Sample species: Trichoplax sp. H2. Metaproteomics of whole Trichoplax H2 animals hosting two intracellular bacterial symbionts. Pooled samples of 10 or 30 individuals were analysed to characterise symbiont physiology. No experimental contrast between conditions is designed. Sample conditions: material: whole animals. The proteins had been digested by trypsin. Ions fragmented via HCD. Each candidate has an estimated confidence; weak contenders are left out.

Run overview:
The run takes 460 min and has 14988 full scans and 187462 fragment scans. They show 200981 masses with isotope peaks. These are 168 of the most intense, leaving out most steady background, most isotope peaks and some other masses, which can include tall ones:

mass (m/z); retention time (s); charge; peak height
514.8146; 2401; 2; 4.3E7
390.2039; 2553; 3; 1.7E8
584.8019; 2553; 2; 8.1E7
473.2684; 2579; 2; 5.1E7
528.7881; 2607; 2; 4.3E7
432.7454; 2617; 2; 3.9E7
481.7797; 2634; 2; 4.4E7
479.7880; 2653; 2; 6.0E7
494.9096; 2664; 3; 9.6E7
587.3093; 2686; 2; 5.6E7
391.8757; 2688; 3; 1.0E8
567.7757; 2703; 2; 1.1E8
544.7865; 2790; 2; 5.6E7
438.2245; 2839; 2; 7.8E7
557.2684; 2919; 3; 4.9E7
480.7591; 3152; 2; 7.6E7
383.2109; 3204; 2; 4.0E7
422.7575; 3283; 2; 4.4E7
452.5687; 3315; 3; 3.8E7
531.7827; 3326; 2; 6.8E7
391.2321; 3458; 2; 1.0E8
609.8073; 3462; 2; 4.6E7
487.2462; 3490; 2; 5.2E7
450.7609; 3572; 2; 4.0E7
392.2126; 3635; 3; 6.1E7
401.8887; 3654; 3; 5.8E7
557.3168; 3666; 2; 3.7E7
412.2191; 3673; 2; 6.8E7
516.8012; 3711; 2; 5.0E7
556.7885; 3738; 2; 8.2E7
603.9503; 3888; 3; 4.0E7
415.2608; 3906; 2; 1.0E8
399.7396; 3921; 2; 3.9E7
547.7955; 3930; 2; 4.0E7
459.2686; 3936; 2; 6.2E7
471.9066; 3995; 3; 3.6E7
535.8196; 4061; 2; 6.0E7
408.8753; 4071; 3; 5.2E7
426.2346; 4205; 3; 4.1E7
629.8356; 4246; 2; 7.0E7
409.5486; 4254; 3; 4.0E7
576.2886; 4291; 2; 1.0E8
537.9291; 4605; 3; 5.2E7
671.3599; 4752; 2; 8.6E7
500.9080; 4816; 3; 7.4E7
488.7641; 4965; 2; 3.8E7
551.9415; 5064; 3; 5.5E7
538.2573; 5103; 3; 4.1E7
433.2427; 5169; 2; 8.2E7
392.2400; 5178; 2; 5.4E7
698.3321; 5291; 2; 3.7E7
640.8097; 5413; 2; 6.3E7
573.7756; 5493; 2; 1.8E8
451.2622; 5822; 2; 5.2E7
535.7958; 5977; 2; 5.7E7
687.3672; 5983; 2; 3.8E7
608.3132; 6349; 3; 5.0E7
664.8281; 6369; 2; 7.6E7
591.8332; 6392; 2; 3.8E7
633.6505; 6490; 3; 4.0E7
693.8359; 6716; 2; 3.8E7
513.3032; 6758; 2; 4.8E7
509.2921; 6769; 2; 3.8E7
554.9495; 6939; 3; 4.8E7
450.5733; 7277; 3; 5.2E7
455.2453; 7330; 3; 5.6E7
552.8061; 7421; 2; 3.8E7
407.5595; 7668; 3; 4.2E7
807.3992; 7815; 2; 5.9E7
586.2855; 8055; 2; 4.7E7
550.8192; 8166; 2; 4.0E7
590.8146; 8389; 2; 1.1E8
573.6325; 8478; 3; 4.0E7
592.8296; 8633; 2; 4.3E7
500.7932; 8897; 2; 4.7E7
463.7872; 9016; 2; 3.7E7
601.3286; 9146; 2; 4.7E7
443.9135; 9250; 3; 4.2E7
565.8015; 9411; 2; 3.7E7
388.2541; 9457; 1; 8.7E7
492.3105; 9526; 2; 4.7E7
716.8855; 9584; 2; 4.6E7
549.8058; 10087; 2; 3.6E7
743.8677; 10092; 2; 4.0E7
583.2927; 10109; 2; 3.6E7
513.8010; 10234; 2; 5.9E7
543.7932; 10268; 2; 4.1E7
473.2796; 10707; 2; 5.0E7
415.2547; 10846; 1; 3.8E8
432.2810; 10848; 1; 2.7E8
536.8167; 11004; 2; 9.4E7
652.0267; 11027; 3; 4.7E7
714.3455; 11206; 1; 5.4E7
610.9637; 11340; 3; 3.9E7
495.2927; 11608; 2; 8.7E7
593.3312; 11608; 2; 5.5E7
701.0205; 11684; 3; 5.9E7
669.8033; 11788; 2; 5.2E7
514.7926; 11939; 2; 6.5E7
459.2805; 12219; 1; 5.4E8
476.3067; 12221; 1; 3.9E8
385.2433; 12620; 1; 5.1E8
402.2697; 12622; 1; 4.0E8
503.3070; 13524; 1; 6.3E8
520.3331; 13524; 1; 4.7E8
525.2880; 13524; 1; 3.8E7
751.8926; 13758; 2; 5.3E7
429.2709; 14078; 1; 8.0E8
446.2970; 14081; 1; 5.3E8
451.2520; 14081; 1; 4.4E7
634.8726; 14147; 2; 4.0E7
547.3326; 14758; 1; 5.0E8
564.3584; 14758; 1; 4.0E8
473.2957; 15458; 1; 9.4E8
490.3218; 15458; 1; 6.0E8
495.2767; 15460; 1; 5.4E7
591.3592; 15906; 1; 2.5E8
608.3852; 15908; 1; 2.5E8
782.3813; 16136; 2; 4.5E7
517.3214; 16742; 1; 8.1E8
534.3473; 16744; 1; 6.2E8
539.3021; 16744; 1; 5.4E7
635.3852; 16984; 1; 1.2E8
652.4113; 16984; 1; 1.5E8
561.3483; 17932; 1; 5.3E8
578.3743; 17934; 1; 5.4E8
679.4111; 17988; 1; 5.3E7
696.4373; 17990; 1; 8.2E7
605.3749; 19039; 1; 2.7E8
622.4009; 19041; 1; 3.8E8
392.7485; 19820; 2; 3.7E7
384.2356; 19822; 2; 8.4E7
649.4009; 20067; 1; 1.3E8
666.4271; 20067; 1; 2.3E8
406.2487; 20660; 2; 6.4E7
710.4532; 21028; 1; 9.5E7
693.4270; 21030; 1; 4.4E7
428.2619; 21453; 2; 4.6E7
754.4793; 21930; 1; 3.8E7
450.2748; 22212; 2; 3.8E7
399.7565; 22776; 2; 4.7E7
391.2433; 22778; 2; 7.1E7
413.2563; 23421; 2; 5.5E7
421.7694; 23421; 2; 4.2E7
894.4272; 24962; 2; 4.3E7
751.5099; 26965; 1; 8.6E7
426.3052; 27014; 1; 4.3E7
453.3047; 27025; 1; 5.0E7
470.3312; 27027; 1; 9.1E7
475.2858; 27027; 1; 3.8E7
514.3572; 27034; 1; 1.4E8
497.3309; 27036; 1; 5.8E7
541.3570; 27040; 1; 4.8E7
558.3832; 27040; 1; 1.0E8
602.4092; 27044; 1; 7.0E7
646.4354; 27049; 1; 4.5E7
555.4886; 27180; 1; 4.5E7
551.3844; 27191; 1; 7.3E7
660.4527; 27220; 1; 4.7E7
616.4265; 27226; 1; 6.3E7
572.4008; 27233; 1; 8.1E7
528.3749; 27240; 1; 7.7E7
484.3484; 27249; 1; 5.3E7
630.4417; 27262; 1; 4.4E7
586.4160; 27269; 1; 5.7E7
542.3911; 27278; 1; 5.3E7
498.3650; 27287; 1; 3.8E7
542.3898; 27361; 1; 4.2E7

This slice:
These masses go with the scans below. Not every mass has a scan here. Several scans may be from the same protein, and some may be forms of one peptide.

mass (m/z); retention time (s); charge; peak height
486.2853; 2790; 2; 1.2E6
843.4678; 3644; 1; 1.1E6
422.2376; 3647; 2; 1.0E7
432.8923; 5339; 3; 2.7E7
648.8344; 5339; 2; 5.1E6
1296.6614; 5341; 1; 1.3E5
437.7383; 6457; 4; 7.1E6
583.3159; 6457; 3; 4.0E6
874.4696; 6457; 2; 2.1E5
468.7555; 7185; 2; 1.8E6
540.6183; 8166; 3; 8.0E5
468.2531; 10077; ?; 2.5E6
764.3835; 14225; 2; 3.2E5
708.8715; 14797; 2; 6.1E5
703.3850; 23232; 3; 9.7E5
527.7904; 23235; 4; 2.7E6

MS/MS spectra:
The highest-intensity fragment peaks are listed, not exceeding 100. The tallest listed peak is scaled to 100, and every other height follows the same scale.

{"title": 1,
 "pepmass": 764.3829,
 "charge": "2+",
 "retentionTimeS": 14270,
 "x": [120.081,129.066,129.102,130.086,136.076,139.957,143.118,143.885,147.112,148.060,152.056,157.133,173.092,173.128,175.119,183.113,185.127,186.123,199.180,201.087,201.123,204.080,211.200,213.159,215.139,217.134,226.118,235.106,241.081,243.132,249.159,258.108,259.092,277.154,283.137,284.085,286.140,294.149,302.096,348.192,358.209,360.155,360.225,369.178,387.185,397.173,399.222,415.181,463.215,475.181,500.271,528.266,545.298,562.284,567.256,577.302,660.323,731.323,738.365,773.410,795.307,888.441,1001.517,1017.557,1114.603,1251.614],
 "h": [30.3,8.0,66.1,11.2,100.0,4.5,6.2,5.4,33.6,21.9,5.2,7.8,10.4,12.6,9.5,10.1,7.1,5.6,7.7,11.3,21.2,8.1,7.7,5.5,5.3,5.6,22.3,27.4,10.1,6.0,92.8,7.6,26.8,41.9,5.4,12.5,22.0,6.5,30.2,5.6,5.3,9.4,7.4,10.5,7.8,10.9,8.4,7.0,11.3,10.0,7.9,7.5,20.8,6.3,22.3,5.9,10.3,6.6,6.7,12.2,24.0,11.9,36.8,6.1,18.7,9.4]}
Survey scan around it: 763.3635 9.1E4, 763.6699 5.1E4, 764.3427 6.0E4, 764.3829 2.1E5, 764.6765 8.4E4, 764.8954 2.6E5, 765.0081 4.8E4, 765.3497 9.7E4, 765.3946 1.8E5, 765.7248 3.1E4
Ions assigned: y1 148.06, y6 738.37, y11 1251.61, b2 277.15, b3 348.19, b4 463.22, b5 562.28, b9 1017.56, y2-H2O 259.09, b9-H2O^2 500.27, a2 249.16, internal-ADV 286.14, internal-ADVI 399.22, immonium Y 136.08
Proposed peptide: LYADVIDKVYAEE
ID confidence: 99%
Alternative assignments: -
Likely interfering peptide: EGDLLLDIDGQNVK (2+), giving y1 147.11, b3 302.10, y3 360.23, b4 415.18, b5 528.27, y7 773.41, y8 888.44, y10 1114.60

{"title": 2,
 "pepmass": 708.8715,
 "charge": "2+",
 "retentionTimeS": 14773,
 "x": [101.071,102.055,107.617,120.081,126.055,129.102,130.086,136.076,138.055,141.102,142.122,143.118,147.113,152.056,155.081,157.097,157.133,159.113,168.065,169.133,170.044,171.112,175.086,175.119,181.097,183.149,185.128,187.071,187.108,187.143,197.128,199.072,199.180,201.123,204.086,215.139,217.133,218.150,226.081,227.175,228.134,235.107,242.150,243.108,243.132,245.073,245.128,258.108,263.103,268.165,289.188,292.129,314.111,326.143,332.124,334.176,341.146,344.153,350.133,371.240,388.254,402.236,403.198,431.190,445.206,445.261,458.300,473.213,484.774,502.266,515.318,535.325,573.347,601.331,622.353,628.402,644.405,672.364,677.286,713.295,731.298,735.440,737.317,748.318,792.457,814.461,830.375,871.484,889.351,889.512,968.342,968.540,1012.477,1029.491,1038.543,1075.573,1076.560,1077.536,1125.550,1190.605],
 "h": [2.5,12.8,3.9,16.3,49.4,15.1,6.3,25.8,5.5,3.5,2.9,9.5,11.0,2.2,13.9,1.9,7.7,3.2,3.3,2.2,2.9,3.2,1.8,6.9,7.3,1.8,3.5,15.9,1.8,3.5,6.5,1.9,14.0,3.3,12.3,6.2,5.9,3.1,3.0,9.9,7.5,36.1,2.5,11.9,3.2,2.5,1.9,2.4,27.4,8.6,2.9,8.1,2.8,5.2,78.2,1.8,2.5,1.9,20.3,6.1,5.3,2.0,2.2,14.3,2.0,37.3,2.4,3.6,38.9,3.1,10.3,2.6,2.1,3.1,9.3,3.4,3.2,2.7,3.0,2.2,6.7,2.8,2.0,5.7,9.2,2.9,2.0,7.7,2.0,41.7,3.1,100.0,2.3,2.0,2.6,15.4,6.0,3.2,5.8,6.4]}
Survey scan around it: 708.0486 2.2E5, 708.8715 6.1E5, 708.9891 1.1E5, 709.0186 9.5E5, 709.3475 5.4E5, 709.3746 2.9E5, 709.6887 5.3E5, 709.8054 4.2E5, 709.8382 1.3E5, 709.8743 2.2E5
Ions assigned: y1 147.11, y4 458.30, y5 515.32, y6 628.40, y8 814.46, y9 871.48, y10 968.54, y10^2 484.77, b2 263.10, b3 350.13, y1-H2O 129.10, y1-NH3 130.09, b3-H2O 332.12, b4-H2O 431.19, a2 235.11, internal-LG-CO 143.12, internal-PG 155.08, internal-SV-CO 159.11, internal-VP-CO 169.13, internal-LG 171.11, internal-GE 187.07, internal-SV 187.11, internal-TL-CO 187.14, internal-VP 197.13, internal-TL 215.14, internal-EL 243.13, internal-LGP 268.17, internal-FSV 334.18, internal-PGGE 341.15, immonium E 102.06, immonium F 120.08
Proposed peptide: DFSVPGGELGPTLK
ID confidence: 99%
Alternative assignments: -

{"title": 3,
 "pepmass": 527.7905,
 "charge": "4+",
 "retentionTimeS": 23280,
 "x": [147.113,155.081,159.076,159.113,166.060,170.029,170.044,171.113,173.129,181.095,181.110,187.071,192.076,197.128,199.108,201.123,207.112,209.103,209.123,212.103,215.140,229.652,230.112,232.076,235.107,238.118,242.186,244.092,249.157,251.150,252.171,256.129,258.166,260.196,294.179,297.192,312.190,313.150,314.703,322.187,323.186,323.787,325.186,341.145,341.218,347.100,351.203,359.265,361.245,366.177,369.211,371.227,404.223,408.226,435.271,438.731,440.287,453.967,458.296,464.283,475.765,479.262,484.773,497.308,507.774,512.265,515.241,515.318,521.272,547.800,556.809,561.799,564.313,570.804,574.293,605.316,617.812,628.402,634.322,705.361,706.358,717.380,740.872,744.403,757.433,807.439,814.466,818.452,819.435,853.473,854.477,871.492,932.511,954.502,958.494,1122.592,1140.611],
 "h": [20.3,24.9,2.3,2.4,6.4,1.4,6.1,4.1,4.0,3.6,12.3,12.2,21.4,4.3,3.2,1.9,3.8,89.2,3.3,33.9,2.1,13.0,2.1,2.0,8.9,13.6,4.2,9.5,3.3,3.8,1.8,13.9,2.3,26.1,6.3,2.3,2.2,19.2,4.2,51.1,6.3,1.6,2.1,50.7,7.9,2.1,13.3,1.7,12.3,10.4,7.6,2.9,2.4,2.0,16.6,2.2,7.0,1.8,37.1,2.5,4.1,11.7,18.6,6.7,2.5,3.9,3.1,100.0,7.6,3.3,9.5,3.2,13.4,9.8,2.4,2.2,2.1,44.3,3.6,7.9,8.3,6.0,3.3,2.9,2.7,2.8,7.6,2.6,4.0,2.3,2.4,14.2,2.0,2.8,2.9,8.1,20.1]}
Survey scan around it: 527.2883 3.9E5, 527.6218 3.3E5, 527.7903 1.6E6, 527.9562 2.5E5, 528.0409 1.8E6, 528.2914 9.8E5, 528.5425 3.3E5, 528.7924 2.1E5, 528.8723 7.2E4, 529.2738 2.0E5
Relative to scan 2, this peptide measures about 691.40 Da heavier. Shared peaks include that scan's y1, y4, y5, y6, y8, y9 and y10^2. Moved by the same mass: that scan's b2 to 954.50 (b8 here).
Ions assigned: y1 147.11, y2 260.20, y3 361.25, y4 458.30, y4^2 229.65, y5 515.32, y5^2 258.17, y6 628.40, y6^2 314.70, y8 814.47, y9 871.49, y10^2 484.77, b2 209.10, b3 322.19, b4 435.27, b5 564.31, b7 807.44, b7^2 404.22, b8 954.50, b9^2 521.27, b10 1140.61, b10^2 570.80, b14^2 740.87, y2-H2O 242.19, y4-H2O 440.29, y5-H2O 497.31, y5-H2O^2 249.16, y9-H2O 853.47, y10-H2O^2 475.77, b9-H2O^2 512.27, b10-H2O 1122.59, b10-H2O^2 561.80, a2 181.11, internal-PG 155.08, internal-GE-CO 159.08, internal-LG 171.11, internal-GE 187.07, internal-VP 197.13, internal-PT 199.11, internal-FS-CO 207.11, internal-PGG 212.10, internal-TL 215.14, internal-FS 235.11, internal-GPT-H2O 238.12, internal-GGE 244.09, internal-HI 251.15, internal-GPT 256.13, internal-PTL-H2O 294.18, internal-PTL 312.19, internal-PGGE 341.15, internal-LGPT 369.21, internal-IEK 371.23, y9-H2O iso1 854.48
Proposed peptide: AHIIEKDFSVPGGELGPTLK
ID confidence: 99%
Alternative assignments: -
Likely interfering peptide: DIHLPSVLAC[Carbamidomethyl]DVIK (3+), giving y3 359.27, b3 366.18, b4 479.26, y5 634.32, y6 705.36

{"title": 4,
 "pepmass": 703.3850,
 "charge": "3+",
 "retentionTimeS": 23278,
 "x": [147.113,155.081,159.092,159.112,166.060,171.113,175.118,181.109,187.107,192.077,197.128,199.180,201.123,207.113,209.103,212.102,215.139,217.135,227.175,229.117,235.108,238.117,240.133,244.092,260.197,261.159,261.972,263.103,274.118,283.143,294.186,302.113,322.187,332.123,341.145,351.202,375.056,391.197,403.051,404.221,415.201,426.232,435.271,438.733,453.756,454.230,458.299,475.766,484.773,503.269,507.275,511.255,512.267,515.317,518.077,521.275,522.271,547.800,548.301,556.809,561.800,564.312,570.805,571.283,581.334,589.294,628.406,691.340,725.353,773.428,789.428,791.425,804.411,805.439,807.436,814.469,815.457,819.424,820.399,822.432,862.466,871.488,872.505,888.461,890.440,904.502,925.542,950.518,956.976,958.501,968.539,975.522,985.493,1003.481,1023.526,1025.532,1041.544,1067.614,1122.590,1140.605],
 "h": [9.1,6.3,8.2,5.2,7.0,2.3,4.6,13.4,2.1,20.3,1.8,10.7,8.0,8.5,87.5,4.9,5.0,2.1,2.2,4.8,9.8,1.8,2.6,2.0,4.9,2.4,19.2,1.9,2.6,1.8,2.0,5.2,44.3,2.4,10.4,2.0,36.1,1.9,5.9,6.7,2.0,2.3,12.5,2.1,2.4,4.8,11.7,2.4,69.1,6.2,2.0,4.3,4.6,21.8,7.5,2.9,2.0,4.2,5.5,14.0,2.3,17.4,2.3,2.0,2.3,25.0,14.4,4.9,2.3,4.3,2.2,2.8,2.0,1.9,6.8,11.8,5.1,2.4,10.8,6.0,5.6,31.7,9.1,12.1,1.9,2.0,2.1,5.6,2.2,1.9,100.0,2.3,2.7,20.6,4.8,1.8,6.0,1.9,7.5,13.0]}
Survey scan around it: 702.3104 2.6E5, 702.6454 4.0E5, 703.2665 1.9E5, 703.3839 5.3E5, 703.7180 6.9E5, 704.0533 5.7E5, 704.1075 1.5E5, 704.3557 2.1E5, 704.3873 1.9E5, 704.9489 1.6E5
Same neutral mass as scan 3, in a different charge state and at about the same time. The peaks in common include scan 3's y1, y2, y4, y5, y6, y8, y9 and y10^2.
Ions assigned: y1 147.11, y2 260.20, y4 458.30, y5 515.32, y6 628.41, y8 814.47, y9 871.49, y10 968.54, y10^2 484.77, y11 1067.61, y18^2 950.52, b2 209.10, b3 322.19, b4 435.27, b5 564.31, b7 807.44, b7^2 404.22, b9 1041.54, b9^2 521.28, b10 1140.61, b10^2 570.81, y10-H2O^2 475.77, b7-H2O 789.43, b9-H2O 1023.53, b9-H2O^2 512.27, b10-H2O 1122.59, b10-H2O^2 561.80, a2 181.11, internal-PG 155.08, internal-SV-CO 159.11, internal-LG 171.11, internal-SV 187.11, internal-VP 197.13, internal-II-CO 199.18, internal-FS-CO 207.11, internal-PGG 212.10, internal-TL 215.14, internal-II 227.18, internal-FS 235.11, internal-GGE 244.09, internal-DF 263.10, internal-PGGE 341.15, internal-KDF 391.20, internal-PGGEL 454.23
Proposed peptide: AHIIEKDFSVPGGELGPTLK
ID confidence: 99%
Alternative assignments: -

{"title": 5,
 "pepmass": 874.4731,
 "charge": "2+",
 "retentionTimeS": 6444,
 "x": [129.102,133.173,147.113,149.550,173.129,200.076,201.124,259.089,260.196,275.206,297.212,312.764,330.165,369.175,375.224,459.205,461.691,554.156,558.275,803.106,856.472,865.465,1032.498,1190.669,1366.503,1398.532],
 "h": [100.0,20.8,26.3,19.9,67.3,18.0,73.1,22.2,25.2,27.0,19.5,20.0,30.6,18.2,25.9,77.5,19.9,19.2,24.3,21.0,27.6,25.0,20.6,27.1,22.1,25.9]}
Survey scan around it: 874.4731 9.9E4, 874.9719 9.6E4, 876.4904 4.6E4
Ions assigned: y1 147.11, y2 275.21, y10 1190.67, b2 201.12, b3 330.17, b4 459.21, b5 558.28, y1-H2O 129.10, a2 173.13, parent-H2O^2 865.47, internal-EE 259.09
Proposed peptide: TVEEVIEDKTDTIKK
ID confidence: 90%
Alternative assignments: -

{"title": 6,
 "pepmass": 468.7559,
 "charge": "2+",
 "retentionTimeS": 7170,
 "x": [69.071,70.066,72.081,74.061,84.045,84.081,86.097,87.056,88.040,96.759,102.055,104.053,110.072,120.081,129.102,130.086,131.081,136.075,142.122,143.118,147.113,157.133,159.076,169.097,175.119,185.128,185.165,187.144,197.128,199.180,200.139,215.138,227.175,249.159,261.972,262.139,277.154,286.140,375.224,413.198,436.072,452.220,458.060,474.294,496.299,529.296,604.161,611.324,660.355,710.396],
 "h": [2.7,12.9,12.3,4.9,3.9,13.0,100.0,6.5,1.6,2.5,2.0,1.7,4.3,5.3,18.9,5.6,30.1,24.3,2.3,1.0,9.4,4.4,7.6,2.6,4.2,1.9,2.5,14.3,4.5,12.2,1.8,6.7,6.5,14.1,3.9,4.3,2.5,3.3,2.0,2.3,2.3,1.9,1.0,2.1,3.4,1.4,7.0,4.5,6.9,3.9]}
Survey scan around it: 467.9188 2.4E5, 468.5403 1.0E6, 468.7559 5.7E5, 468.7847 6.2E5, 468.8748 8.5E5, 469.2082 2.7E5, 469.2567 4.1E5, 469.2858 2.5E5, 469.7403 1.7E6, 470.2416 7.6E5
Relative to scan 1, the neutral mass is about 591.25 Da lighter. Recurring here: scan 1's b2. Moved by the same mass: that scan's y6 to 147.11 (y1 here), y11 to 660.36 (y6 here).
Ions assigned: y1 147.11, y2 262.14, y3 375.22, y4 474.29, y6 660.36, b2 277.15, y1-H2O 129.10, y1-NH3 130.09, a2 249.16, internal-ADV 286.14, immonium V 72.08, immonium K-NH3 84.08, immonium L/I 86.10, immonium D 88.04, immonium Y 136.08
Proposed peptide: LYADVIDK
ID confidence: 99%
Alternative assignments: -

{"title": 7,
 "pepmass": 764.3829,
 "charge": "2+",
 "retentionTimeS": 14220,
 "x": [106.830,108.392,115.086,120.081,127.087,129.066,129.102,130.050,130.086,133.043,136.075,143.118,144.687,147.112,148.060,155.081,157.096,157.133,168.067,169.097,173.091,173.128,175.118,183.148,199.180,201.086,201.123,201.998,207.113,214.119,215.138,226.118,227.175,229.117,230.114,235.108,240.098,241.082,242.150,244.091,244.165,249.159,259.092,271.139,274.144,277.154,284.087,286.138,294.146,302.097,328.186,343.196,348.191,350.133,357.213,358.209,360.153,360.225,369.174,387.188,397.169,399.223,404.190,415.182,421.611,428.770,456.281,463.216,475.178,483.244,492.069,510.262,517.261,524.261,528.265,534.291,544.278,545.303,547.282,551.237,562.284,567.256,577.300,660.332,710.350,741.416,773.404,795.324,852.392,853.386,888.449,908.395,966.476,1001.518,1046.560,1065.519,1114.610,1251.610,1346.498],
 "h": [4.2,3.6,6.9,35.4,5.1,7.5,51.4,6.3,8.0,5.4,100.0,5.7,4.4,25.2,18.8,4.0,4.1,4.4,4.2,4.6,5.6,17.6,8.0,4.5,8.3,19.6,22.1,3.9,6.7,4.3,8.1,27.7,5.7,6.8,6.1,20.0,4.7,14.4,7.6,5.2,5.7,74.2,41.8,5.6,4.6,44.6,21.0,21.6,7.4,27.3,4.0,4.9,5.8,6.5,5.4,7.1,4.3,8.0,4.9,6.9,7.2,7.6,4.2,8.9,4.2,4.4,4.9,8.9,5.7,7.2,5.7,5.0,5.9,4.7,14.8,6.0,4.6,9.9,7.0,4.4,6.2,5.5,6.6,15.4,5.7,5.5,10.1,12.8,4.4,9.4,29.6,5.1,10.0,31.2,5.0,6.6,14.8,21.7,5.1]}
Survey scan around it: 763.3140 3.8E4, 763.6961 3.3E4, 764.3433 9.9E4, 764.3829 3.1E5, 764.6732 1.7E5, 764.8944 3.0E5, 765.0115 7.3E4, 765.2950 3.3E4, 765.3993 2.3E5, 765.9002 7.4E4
The same precursor as scan 1. Shared peaks include scan 1's b2, b3, b4, b5, y1 and y11.
Ions assigned: y1 148.06, y7 853.39, y8 966.48, y11 1251.61, b2 277.15, b3 348.19, b4 463.22, b5 562.28, y1-H2O 130.05, y2-H2O 259.09, b5-H2O 544.28, a2 249.16, a5 534.29, internal-ADV 286.14, internal-DVI 328.19, internal-DKV 343.20, internal-YAD 350.13, internal-IDK 357.21, internal-ADVI 399.22, internal-VIDK 456.28, immonium Y 136.08
Proposed peptide: LYADVIDKVYAEE
ID confidence: 99%
Alternative assignments: -
Likely interfering peptide: EGDLLLDIDGQNVK (2+), giving y1 147.11, b3 302.10, y3 360.23, b4 415.18, b5 528.27, y5 545.30, y6 660.33, y9 1001.52, y10 1114.61

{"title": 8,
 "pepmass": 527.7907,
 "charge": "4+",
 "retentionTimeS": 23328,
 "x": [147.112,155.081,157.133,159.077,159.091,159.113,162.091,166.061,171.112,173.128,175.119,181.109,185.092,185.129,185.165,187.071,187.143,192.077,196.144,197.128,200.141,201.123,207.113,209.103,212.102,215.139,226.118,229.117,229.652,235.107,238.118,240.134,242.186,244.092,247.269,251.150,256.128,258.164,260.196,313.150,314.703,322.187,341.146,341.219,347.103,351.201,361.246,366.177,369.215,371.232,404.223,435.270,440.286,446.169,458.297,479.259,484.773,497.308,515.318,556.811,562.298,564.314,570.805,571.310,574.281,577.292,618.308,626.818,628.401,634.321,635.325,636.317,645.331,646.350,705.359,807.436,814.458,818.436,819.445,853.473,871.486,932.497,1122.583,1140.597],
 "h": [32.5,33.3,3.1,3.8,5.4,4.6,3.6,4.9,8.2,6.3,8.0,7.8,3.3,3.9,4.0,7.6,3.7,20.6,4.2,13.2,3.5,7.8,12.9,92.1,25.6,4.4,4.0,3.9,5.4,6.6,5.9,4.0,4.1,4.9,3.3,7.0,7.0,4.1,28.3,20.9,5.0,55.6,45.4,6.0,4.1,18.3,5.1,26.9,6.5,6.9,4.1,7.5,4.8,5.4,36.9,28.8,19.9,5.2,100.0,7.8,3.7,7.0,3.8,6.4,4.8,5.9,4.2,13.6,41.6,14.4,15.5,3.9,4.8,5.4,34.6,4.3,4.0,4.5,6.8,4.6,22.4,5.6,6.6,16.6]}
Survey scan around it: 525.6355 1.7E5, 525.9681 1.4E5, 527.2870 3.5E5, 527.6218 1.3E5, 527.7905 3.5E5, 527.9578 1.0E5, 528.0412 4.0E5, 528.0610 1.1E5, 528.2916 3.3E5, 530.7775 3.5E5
The same neutral mass as scan 4, at another charge. Recurring here: scan 4's y1, y2, y4, y5, y6, y8, y9 and y10^2.
Ions assigned: y1 147.11, y2 260.20, y3 361.25, y4 458.30, y4^2 229.65, y5 515.32, y5^2 258.16, y6 628.40, y6^2 314.70, y8 814.46, y9 871.49, y10^2 484.77, b2 209.10, b3 322.19, b4 435.27, b5 564.31, b7 807.44, b7^2 404.22, b10 1140.60, b10^2 570.81, y2-H2O 242.19, y4-H2O 440.29, y5-H2O 497.31, y9-H2O 853.47, b10-H2O 1122.58, a2 181.11, internal-PG 155.08, internal-GE-CO 159.08, internal-LG 171.11, internal-GE 187.07, internal-TL-CO 187.14, internal-VP 197.13, internal-FS-CO 207.11, internal-PGG 212.10, internal-TL 215.14, internal-FS 235.11, internal-GPT-H2O 238.12, internal-GGE 244.09, internal-HI 251.15, internal-GPT 256.13, internal-PGGE 341.15, internal-LGPT 369.22
Proposed peptide: AHIIEKDFSVPGGELGPTLK
ID confidence: 99%
Alternative assignments: -

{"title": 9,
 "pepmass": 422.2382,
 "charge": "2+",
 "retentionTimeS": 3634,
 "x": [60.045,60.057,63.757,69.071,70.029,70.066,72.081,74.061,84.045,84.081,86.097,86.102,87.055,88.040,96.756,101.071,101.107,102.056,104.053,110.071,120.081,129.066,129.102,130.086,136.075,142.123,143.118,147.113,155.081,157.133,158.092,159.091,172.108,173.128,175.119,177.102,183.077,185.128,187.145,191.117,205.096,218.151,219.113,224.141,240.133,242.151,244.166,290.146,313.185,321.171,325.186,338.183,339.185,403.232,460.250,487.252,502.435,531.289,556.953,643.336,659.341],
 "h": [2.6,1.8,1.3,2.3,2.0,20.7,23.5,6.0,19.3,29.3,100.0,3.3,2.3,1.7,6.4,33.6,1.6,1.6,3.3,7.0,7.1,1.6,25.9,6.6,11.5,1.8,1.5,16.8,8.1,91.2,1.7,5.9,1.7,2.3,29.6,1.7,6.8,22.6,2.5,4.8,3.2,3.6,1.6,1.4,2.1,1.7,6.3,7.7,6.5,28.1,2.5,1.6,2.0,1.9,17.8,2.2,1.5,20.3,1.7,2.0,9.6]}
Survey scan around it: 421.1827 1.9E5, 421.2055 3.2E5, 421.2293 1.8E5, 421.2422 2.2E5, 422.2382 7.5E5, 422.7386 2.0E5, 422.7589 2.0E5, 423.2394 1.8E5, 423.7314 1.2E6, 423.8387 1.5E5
Ions assigned: y1 175.12, y2 290.15, y3 403.23, y4 460.25, y5 531.29, y6 659.34, b2 185.13, b3 313.19, y1-NH3 158.09, y6-H2O^2 321.17, a2 157.13, internal-AG 129.07, internal-IQ 242.15, immonium Q-NH3 84.05, immonium L/I 86.10, immonium D 88.04, immonium Q 101.07
Proposed peptide: AIQAGLDR
ID confidence: 99%
Alternative assignments: -

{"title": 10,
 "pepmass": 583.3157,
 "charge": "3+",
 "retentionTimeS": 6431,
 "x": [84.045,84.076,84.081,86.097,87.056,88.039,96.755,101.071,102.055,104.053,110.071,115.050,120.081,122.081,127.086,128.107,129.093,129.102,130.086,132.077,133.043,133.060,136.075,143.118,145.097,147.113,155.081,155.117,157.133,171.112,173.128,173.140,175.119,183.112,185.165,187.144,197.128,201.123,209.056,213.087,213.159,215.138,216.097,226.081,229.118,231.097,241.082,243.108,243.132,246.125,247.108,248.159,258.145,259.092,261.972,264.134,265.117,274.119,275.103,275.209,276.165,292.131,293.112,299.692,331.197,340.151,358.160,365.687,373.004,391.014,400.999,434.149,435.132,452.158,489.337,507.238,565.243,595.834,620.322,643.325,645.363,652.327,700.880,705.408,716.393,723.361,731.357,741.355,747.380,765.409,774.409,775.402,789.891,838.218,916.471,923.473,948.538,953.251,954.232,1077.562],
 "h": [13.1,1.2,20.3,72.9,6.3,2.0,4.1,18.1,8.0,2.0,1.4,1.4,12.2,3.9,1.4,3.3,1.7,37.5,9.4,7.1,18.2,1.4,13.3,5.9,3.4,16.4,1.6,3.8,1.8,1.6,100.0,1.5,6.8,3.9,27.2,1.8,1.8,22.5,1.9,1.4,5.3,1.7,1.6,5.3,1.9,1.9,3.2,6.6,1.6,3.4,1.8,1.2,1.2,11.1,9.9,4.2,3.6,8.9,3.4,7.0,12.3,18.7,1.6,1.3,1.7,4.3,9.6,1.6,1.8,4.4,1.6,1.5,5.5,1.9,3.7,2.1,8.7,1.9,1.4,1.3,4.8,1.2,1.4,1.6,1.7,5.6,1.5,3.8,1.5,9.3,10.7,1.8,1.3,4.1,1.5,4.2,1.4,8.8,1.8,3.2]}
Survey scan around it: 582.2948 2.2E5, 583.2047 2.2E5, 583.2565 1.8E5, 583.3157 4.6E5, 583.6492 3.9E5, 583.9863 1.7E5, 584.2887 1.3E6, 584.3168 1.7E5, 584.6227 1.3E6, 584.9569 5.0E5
Same neutral mass as scan 5, at another charge and at about the same time. Shared peaks include that scan's b2, y1 and y2.
Ions assigned: y1 147.11, y2 275.21, y4 489.34, y6 705.41, y8 948.54, y9 1077.56, y10^2 595.83, y11^2 645.36, y13^2 774.41, b2 201.12, y1-H2O 129.10, y1-NH3 130.09, y12-H2O^2 700.88, y13-H2O^2 765.41, b2-H2O 183.11, a2 173.13, internal-VEE-H2O 340.15, internal-VEE 358.16, immonium E-H2O 84.05, immonium K-NH3 84.08, immonium L/I 86.10, immonium D 88.04, immonium E 102.06
Proposed peptide: TVEEVIEDKTDTIKK
ID confidence: 99%
Alternative assignments: -

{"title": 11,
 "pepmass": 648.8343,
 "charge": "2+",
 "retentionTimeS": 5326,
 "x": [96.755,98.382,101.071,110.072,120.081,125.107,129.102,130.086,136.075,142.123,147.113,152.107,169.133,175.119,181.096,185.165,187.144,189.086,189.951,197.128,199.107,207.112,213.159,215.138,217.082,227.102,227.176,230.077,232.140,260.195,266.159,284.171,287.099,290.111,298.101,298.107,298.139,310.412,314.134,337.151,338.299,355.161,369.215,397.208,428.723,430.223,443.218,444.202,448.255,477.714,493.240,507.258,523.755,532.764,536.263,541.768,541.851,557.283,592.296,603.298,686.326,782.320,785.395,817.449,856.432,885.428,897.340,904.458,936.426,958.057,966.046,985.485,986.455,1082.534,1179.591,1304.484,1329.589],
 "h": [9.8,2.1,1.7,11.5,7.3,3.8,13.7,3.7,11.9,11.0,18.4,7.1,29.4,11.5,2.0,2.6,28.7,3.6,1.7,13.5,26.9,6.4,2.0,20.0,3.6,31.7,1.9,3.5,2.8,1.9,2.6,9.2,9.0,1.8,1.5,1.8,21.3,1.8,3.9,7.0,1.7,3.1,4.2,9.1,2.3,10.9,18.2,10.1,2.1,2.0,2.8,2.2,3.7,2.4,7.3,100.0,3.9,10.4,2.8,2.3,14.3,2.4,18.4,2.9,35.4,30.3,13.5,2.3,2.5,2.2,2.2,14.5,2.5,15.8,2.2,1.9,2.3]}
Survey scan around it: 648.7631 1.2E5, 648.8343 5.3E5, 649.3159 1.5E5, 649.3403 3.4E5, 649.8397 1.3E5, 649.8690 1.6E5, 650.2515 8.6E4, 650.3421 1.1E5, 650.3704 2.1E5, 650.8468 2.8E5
Ions assigned: y1 147.11, y2 284.17, y3 444.20, y4 557.28, y5 686.33, y6 785.40, y7 856.43, y7^2 428.72, y8 985.49, y8^2 493.24, y9 1082.53, y9^2 541.77, y10^2 592.30, b2 215.14, y1-H2O 129.10, y1-NH3 130.09, y2-H2O 266.16, y9-H2O^2 532.76, b2-H2O 197.13, a2 187.14, internal-TP-H2O 181.10, internal-TP 199.11, internal-PE 227.10, internal-PEA 298.14, internal-PEAV 397.21, immonium H 110.07
Proposed peptide: LTPEAVEIC[Carbamidomethyl]HK
ID confidence: 99%
Alternative assignments: -

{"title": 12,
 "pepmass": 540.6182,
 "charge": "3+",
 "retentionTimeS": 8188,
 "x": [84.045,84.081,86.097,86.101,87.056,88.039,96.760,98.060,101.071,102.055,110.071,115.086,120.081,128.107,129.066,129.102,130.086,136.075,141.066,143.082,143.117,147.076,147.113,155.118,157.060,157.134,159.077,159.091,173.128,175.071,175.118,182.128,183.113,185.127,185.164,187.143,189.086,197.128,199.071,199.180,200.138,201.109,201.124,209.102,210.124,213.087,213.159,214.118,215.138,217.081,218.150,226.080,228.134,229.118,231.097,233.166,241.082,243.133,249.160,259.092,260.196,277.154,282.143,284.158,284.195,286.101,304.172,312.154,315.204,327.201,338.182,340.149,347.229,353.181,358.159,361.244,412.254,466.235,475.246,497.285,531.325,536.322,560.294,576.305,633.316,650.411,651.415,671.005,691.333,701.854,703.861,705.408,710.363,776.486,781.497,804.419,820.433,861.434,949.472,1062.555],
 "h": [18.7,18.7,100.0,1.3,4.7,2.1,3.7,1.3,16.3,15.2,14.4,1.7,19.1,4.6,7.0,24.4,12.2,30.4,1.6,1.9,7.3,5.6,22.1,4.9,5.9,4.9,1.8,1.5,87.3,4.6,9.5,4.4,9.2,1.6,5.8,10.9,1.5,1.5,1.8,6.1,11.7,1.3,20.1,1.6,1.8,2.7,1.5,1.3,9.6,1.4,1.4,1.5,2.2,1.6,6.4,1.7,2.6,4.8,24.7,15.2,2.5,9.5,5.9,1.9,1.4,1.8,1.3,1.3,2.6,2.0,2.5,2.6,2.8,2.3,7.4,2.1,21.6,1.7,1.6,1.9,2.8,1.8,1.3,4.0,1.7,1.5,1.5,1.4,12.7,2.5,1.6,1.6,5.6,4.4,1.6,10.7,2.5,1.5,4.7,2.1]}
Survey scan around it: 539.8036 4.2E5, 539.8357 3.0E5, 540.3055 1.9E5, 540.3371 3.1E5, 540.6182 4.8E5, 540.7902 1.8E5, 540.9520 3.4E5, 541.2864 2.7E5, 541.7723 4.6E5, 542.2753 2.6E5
Compared with scan 10, this peptide measures about 128.09 Da lighter. The peaks in common include scan 10's b2 and y1. Shifted by that mass, divided by the ion's charge: scan 10's y4 to 361.24 (y3 here), y8 to 820.43 (y7 here), y9 to 949.47 (y8 here), y13^2 to 710.36 (y12^2 here).
Ions assigned: y1 147.11, y2 260.20, y3 361.24, y6 705.41, y7 820.43, y8 949.47, y8^2 475.25, y9 1062.56, y12^2 710.36, b2 201.12, y1-H2O 129.10, y1-NH3 130.09, y5-NH3 560.29, y8-H2O^2 466.24, y12-NH3^2 701.85, b2-H2O 183.11, b3-H2O 312.15, a2 173.13, internal-VEE-H2O 340.15, internal-VEE 358.16, immonium E-H2O 84.05, immonium K-NH3 84.08, immonium L/I 86.10, immonium D 88.04, immonium E 102.06
Proposed peptide: TVEEVIEDKTDTIK
ID confidence: 99%
Alternative assignments: -

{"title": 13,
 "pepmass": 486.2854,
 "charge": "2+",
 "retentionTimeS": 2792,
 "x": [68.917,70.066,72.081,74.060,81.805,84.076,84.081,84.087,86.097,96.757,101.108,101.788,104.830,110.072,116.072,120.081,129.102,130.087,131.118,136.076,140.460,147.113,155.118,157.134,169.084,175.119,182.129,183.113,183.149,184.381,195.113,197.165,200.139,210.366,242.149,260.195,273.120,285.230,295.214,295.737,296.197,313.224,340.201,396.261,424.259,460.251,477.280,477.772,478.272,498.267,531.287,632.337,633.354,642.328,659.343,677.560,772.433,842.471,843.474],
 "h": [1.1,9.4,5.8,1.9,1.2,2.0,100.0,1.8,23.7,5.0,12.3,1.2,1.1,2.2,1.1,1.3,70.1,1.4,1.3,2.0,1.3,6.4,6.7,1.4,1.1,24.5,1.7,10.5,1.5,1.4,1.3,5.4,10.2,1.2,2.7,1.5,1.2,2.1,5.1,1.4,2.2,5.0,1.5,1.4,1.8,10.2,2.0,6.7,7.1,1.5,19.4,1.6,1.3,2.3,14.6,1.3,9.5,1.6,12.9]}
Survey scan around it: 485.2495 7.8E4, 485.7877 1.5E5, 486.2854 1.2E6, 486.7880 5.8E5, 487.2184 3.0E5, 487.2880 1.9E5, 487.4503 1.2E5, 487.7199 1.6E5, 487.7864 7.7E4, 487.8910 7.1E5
Relative to scan 9, the neutral mass is about 128.09 Da heavier. Shared peaks include scan 9's y1, y4, y5 and y6. Shifted by that mass: scan 9's b2 to 313.22 (b3 here).
Ions assigned: y1 175.12, y4 460.25, y5 531.29, y6 659.34, y7 772.43, y8 843.47, b2 200.14, b3 313.22, y2-NH3 273.12, y6-NH3 642.33, b2-H2O 182.13, b2-NH3 183.11, b3-H2O 295.21, b3-NH3 296.20, b4-NH3 424.26, a1 101.11, a3 285.23, parent-H2O^2 477.28, parent-NH3^2 477.77, internal-IQ 242.15, immonium K-NH3 84.08, immonium L/I 86.10, parent-NH3^2 iso1 478.27
Proposed peptide: KAIQAGLDR
ID confidence: 99%
Alternative assignments: -

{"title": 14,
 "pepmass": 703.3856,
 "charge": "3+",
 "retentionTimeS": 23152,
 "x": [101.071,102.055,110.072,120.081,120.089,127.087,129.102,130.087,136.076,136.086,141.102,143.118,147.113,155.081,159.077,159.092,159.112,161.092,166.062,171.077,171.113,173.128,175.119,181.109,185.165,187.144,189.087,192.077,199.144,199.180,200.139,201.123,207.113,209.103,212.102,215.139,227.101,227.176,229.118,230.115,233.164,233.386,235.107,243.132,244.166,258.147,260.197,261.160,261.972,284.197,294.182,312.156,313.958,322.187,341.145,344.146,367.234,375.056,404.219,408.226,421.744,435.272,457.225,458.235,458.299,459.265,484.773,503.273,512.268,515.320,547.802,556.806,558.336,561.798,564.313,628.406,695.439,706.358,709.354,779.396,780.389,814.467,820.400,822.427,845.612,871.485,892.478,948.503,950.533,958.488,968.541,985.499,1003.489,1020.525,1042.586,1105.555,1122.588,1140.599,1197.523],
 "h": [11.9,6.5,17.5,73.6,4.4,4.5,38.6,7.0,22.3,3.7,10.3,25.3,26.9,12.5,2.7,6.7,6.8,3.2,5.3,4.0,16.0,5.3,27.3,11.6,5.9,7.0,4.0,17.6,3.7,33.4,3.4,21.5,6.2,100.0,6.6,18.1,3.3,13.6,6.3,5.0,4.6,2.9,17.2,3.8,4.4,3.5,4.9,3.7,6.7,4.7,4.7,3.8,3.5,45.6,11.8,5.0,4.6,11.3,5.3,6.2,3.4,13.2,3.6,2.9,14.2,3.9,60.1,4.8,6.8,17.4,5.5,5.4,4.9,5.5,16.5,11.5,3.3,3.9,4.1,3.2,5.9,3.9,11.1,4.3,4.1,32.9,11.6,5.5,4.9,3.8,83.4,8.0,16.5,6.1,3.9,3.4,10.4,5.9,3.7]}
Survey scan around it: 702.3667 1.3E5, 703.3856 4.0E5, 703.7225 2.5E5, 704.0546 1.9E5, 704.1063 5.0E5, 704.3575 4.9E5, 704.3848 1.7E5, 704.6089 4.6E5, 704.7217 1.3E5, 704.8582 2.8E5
Same neutral mass as scan 8, at another charge, but 3 min earlier. Recurring here: scan 8's y1, y2, y4, y5, y6, y8, y9 and y10^2.
Ions assigned: y1 147.11, y2 260.20, y4 458.30, y5 515.32, y6 628.41, y8 814.47, y9 871.49, y10 968.54, y10^2 484.77, y18^2 950.53, b2 209.10, b3 322.19, b4 435.27, b5 564.31, b7^2 404.22, b10 1140.60, y1-H2O 129.10, y1-NH3 130.09, b9-H2O^2 512.27, b10-H2O 1122.59, b10-H2O^2 561.80, a2 181.11, internal-PG-CO 127.09, internal-LG-CO 143.12, internal-PG 155.08, internal-LG 171.11, internal-TL-CO 187.14, internal-II-CO 199.18, internal-FS-CO 207.11, internal-PGG 212.10, internal-TL 215.14, internal-II 227.18, internal-FS 235.11, internal-IE 243.13, internal-EK 258.15, internal-PGGE 341.15, immonium E 102.06, immonium H 110.07, immonium F 120.08
Proposed peptide: AHIIEKDFSVPGGELGPTLK
ID confidence: 99%
Alternative assignments: -

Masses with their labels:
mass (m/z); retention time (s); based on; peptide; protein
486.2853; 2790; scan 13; KAIQAGLDR; long-chain-fatty-acid--CoA ligase (B3RRR3)
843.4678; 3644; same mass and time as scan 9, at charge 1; AIQAGLDR; long-chain-fatty-acid--CoA ligase (B3RRR3)
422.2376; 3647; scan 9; AIQAGLDR; long-chain-fatty-acid--CoA ligase (B3RRR3)
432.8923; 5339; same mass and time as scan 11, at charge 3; LTPEAVEIC[Carbamidomethyl]HK; long-chain-fatty-acid--CoA ligase (B3RRR3)
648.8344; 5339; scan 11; LTPEAVEIC[Carbamidomethyl]HK; long-chain-fatty-acid--CoA ligase (B3RRR3)
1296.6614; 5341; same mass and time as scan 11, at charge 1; LTPEAVEIC[Carbamidomethyl]HK; long-chain-fatty-acid--CoA ligase (B3RRR3)
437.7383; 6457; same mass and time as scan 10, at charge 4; TVEEVIEDKTDTIKK; long-chain-fatty-acid--CoA ligase (B3RRR3)
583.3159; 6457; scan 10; TVEEVIEDKTDTIKK; long-chain-fatty-acid--CoA ligase (B3RRR3)
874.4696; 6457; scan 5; TVEEVIEDKTDTIKK; long-chain-fatty-acid--CoA ligase (B3RRR3)
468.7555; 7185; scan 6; LYADVIDK; long-chain-fatty-acid--CoA ligase (B3RRR3)
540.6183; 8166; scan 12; TVEEVIEDKTDTIK; long-chain-fatty-acid--CoA ligase (B3RRR3)
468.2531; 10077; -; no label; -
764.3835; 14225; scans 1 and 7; LYADVIDKVYAEE; long-chain-fatty-acid--CoA ligase (B3RRR3)
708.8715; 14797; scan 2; DFSVPGGELGPTLK; long-chain-fatty-acid--CoA ligase (B3RRR3)
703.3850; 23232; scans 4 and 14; AHIIEKDFSVPGGELGPTLK; long-chain-fatty-acid--CoA ligase (B3RRR3)
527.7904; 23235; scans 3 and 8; AHIIEKDFSVPGGELGPTLK; long-chain-fatty-acid--CoA ligase (B3RRR3)

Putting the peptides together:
- Scans 1, 2, 3, 4, 5, 6, 7, 8, 9, 10, 11, 12, 13 and 14: 9 peptides of long-chain-fatty-acid--CoA ligase (TRIADDRAFT_49993, B3RRR3, Trichoplax adhaerens). These scans cover residues 500-510, 517-539, 554-573 and 582-594 of its 594 residues.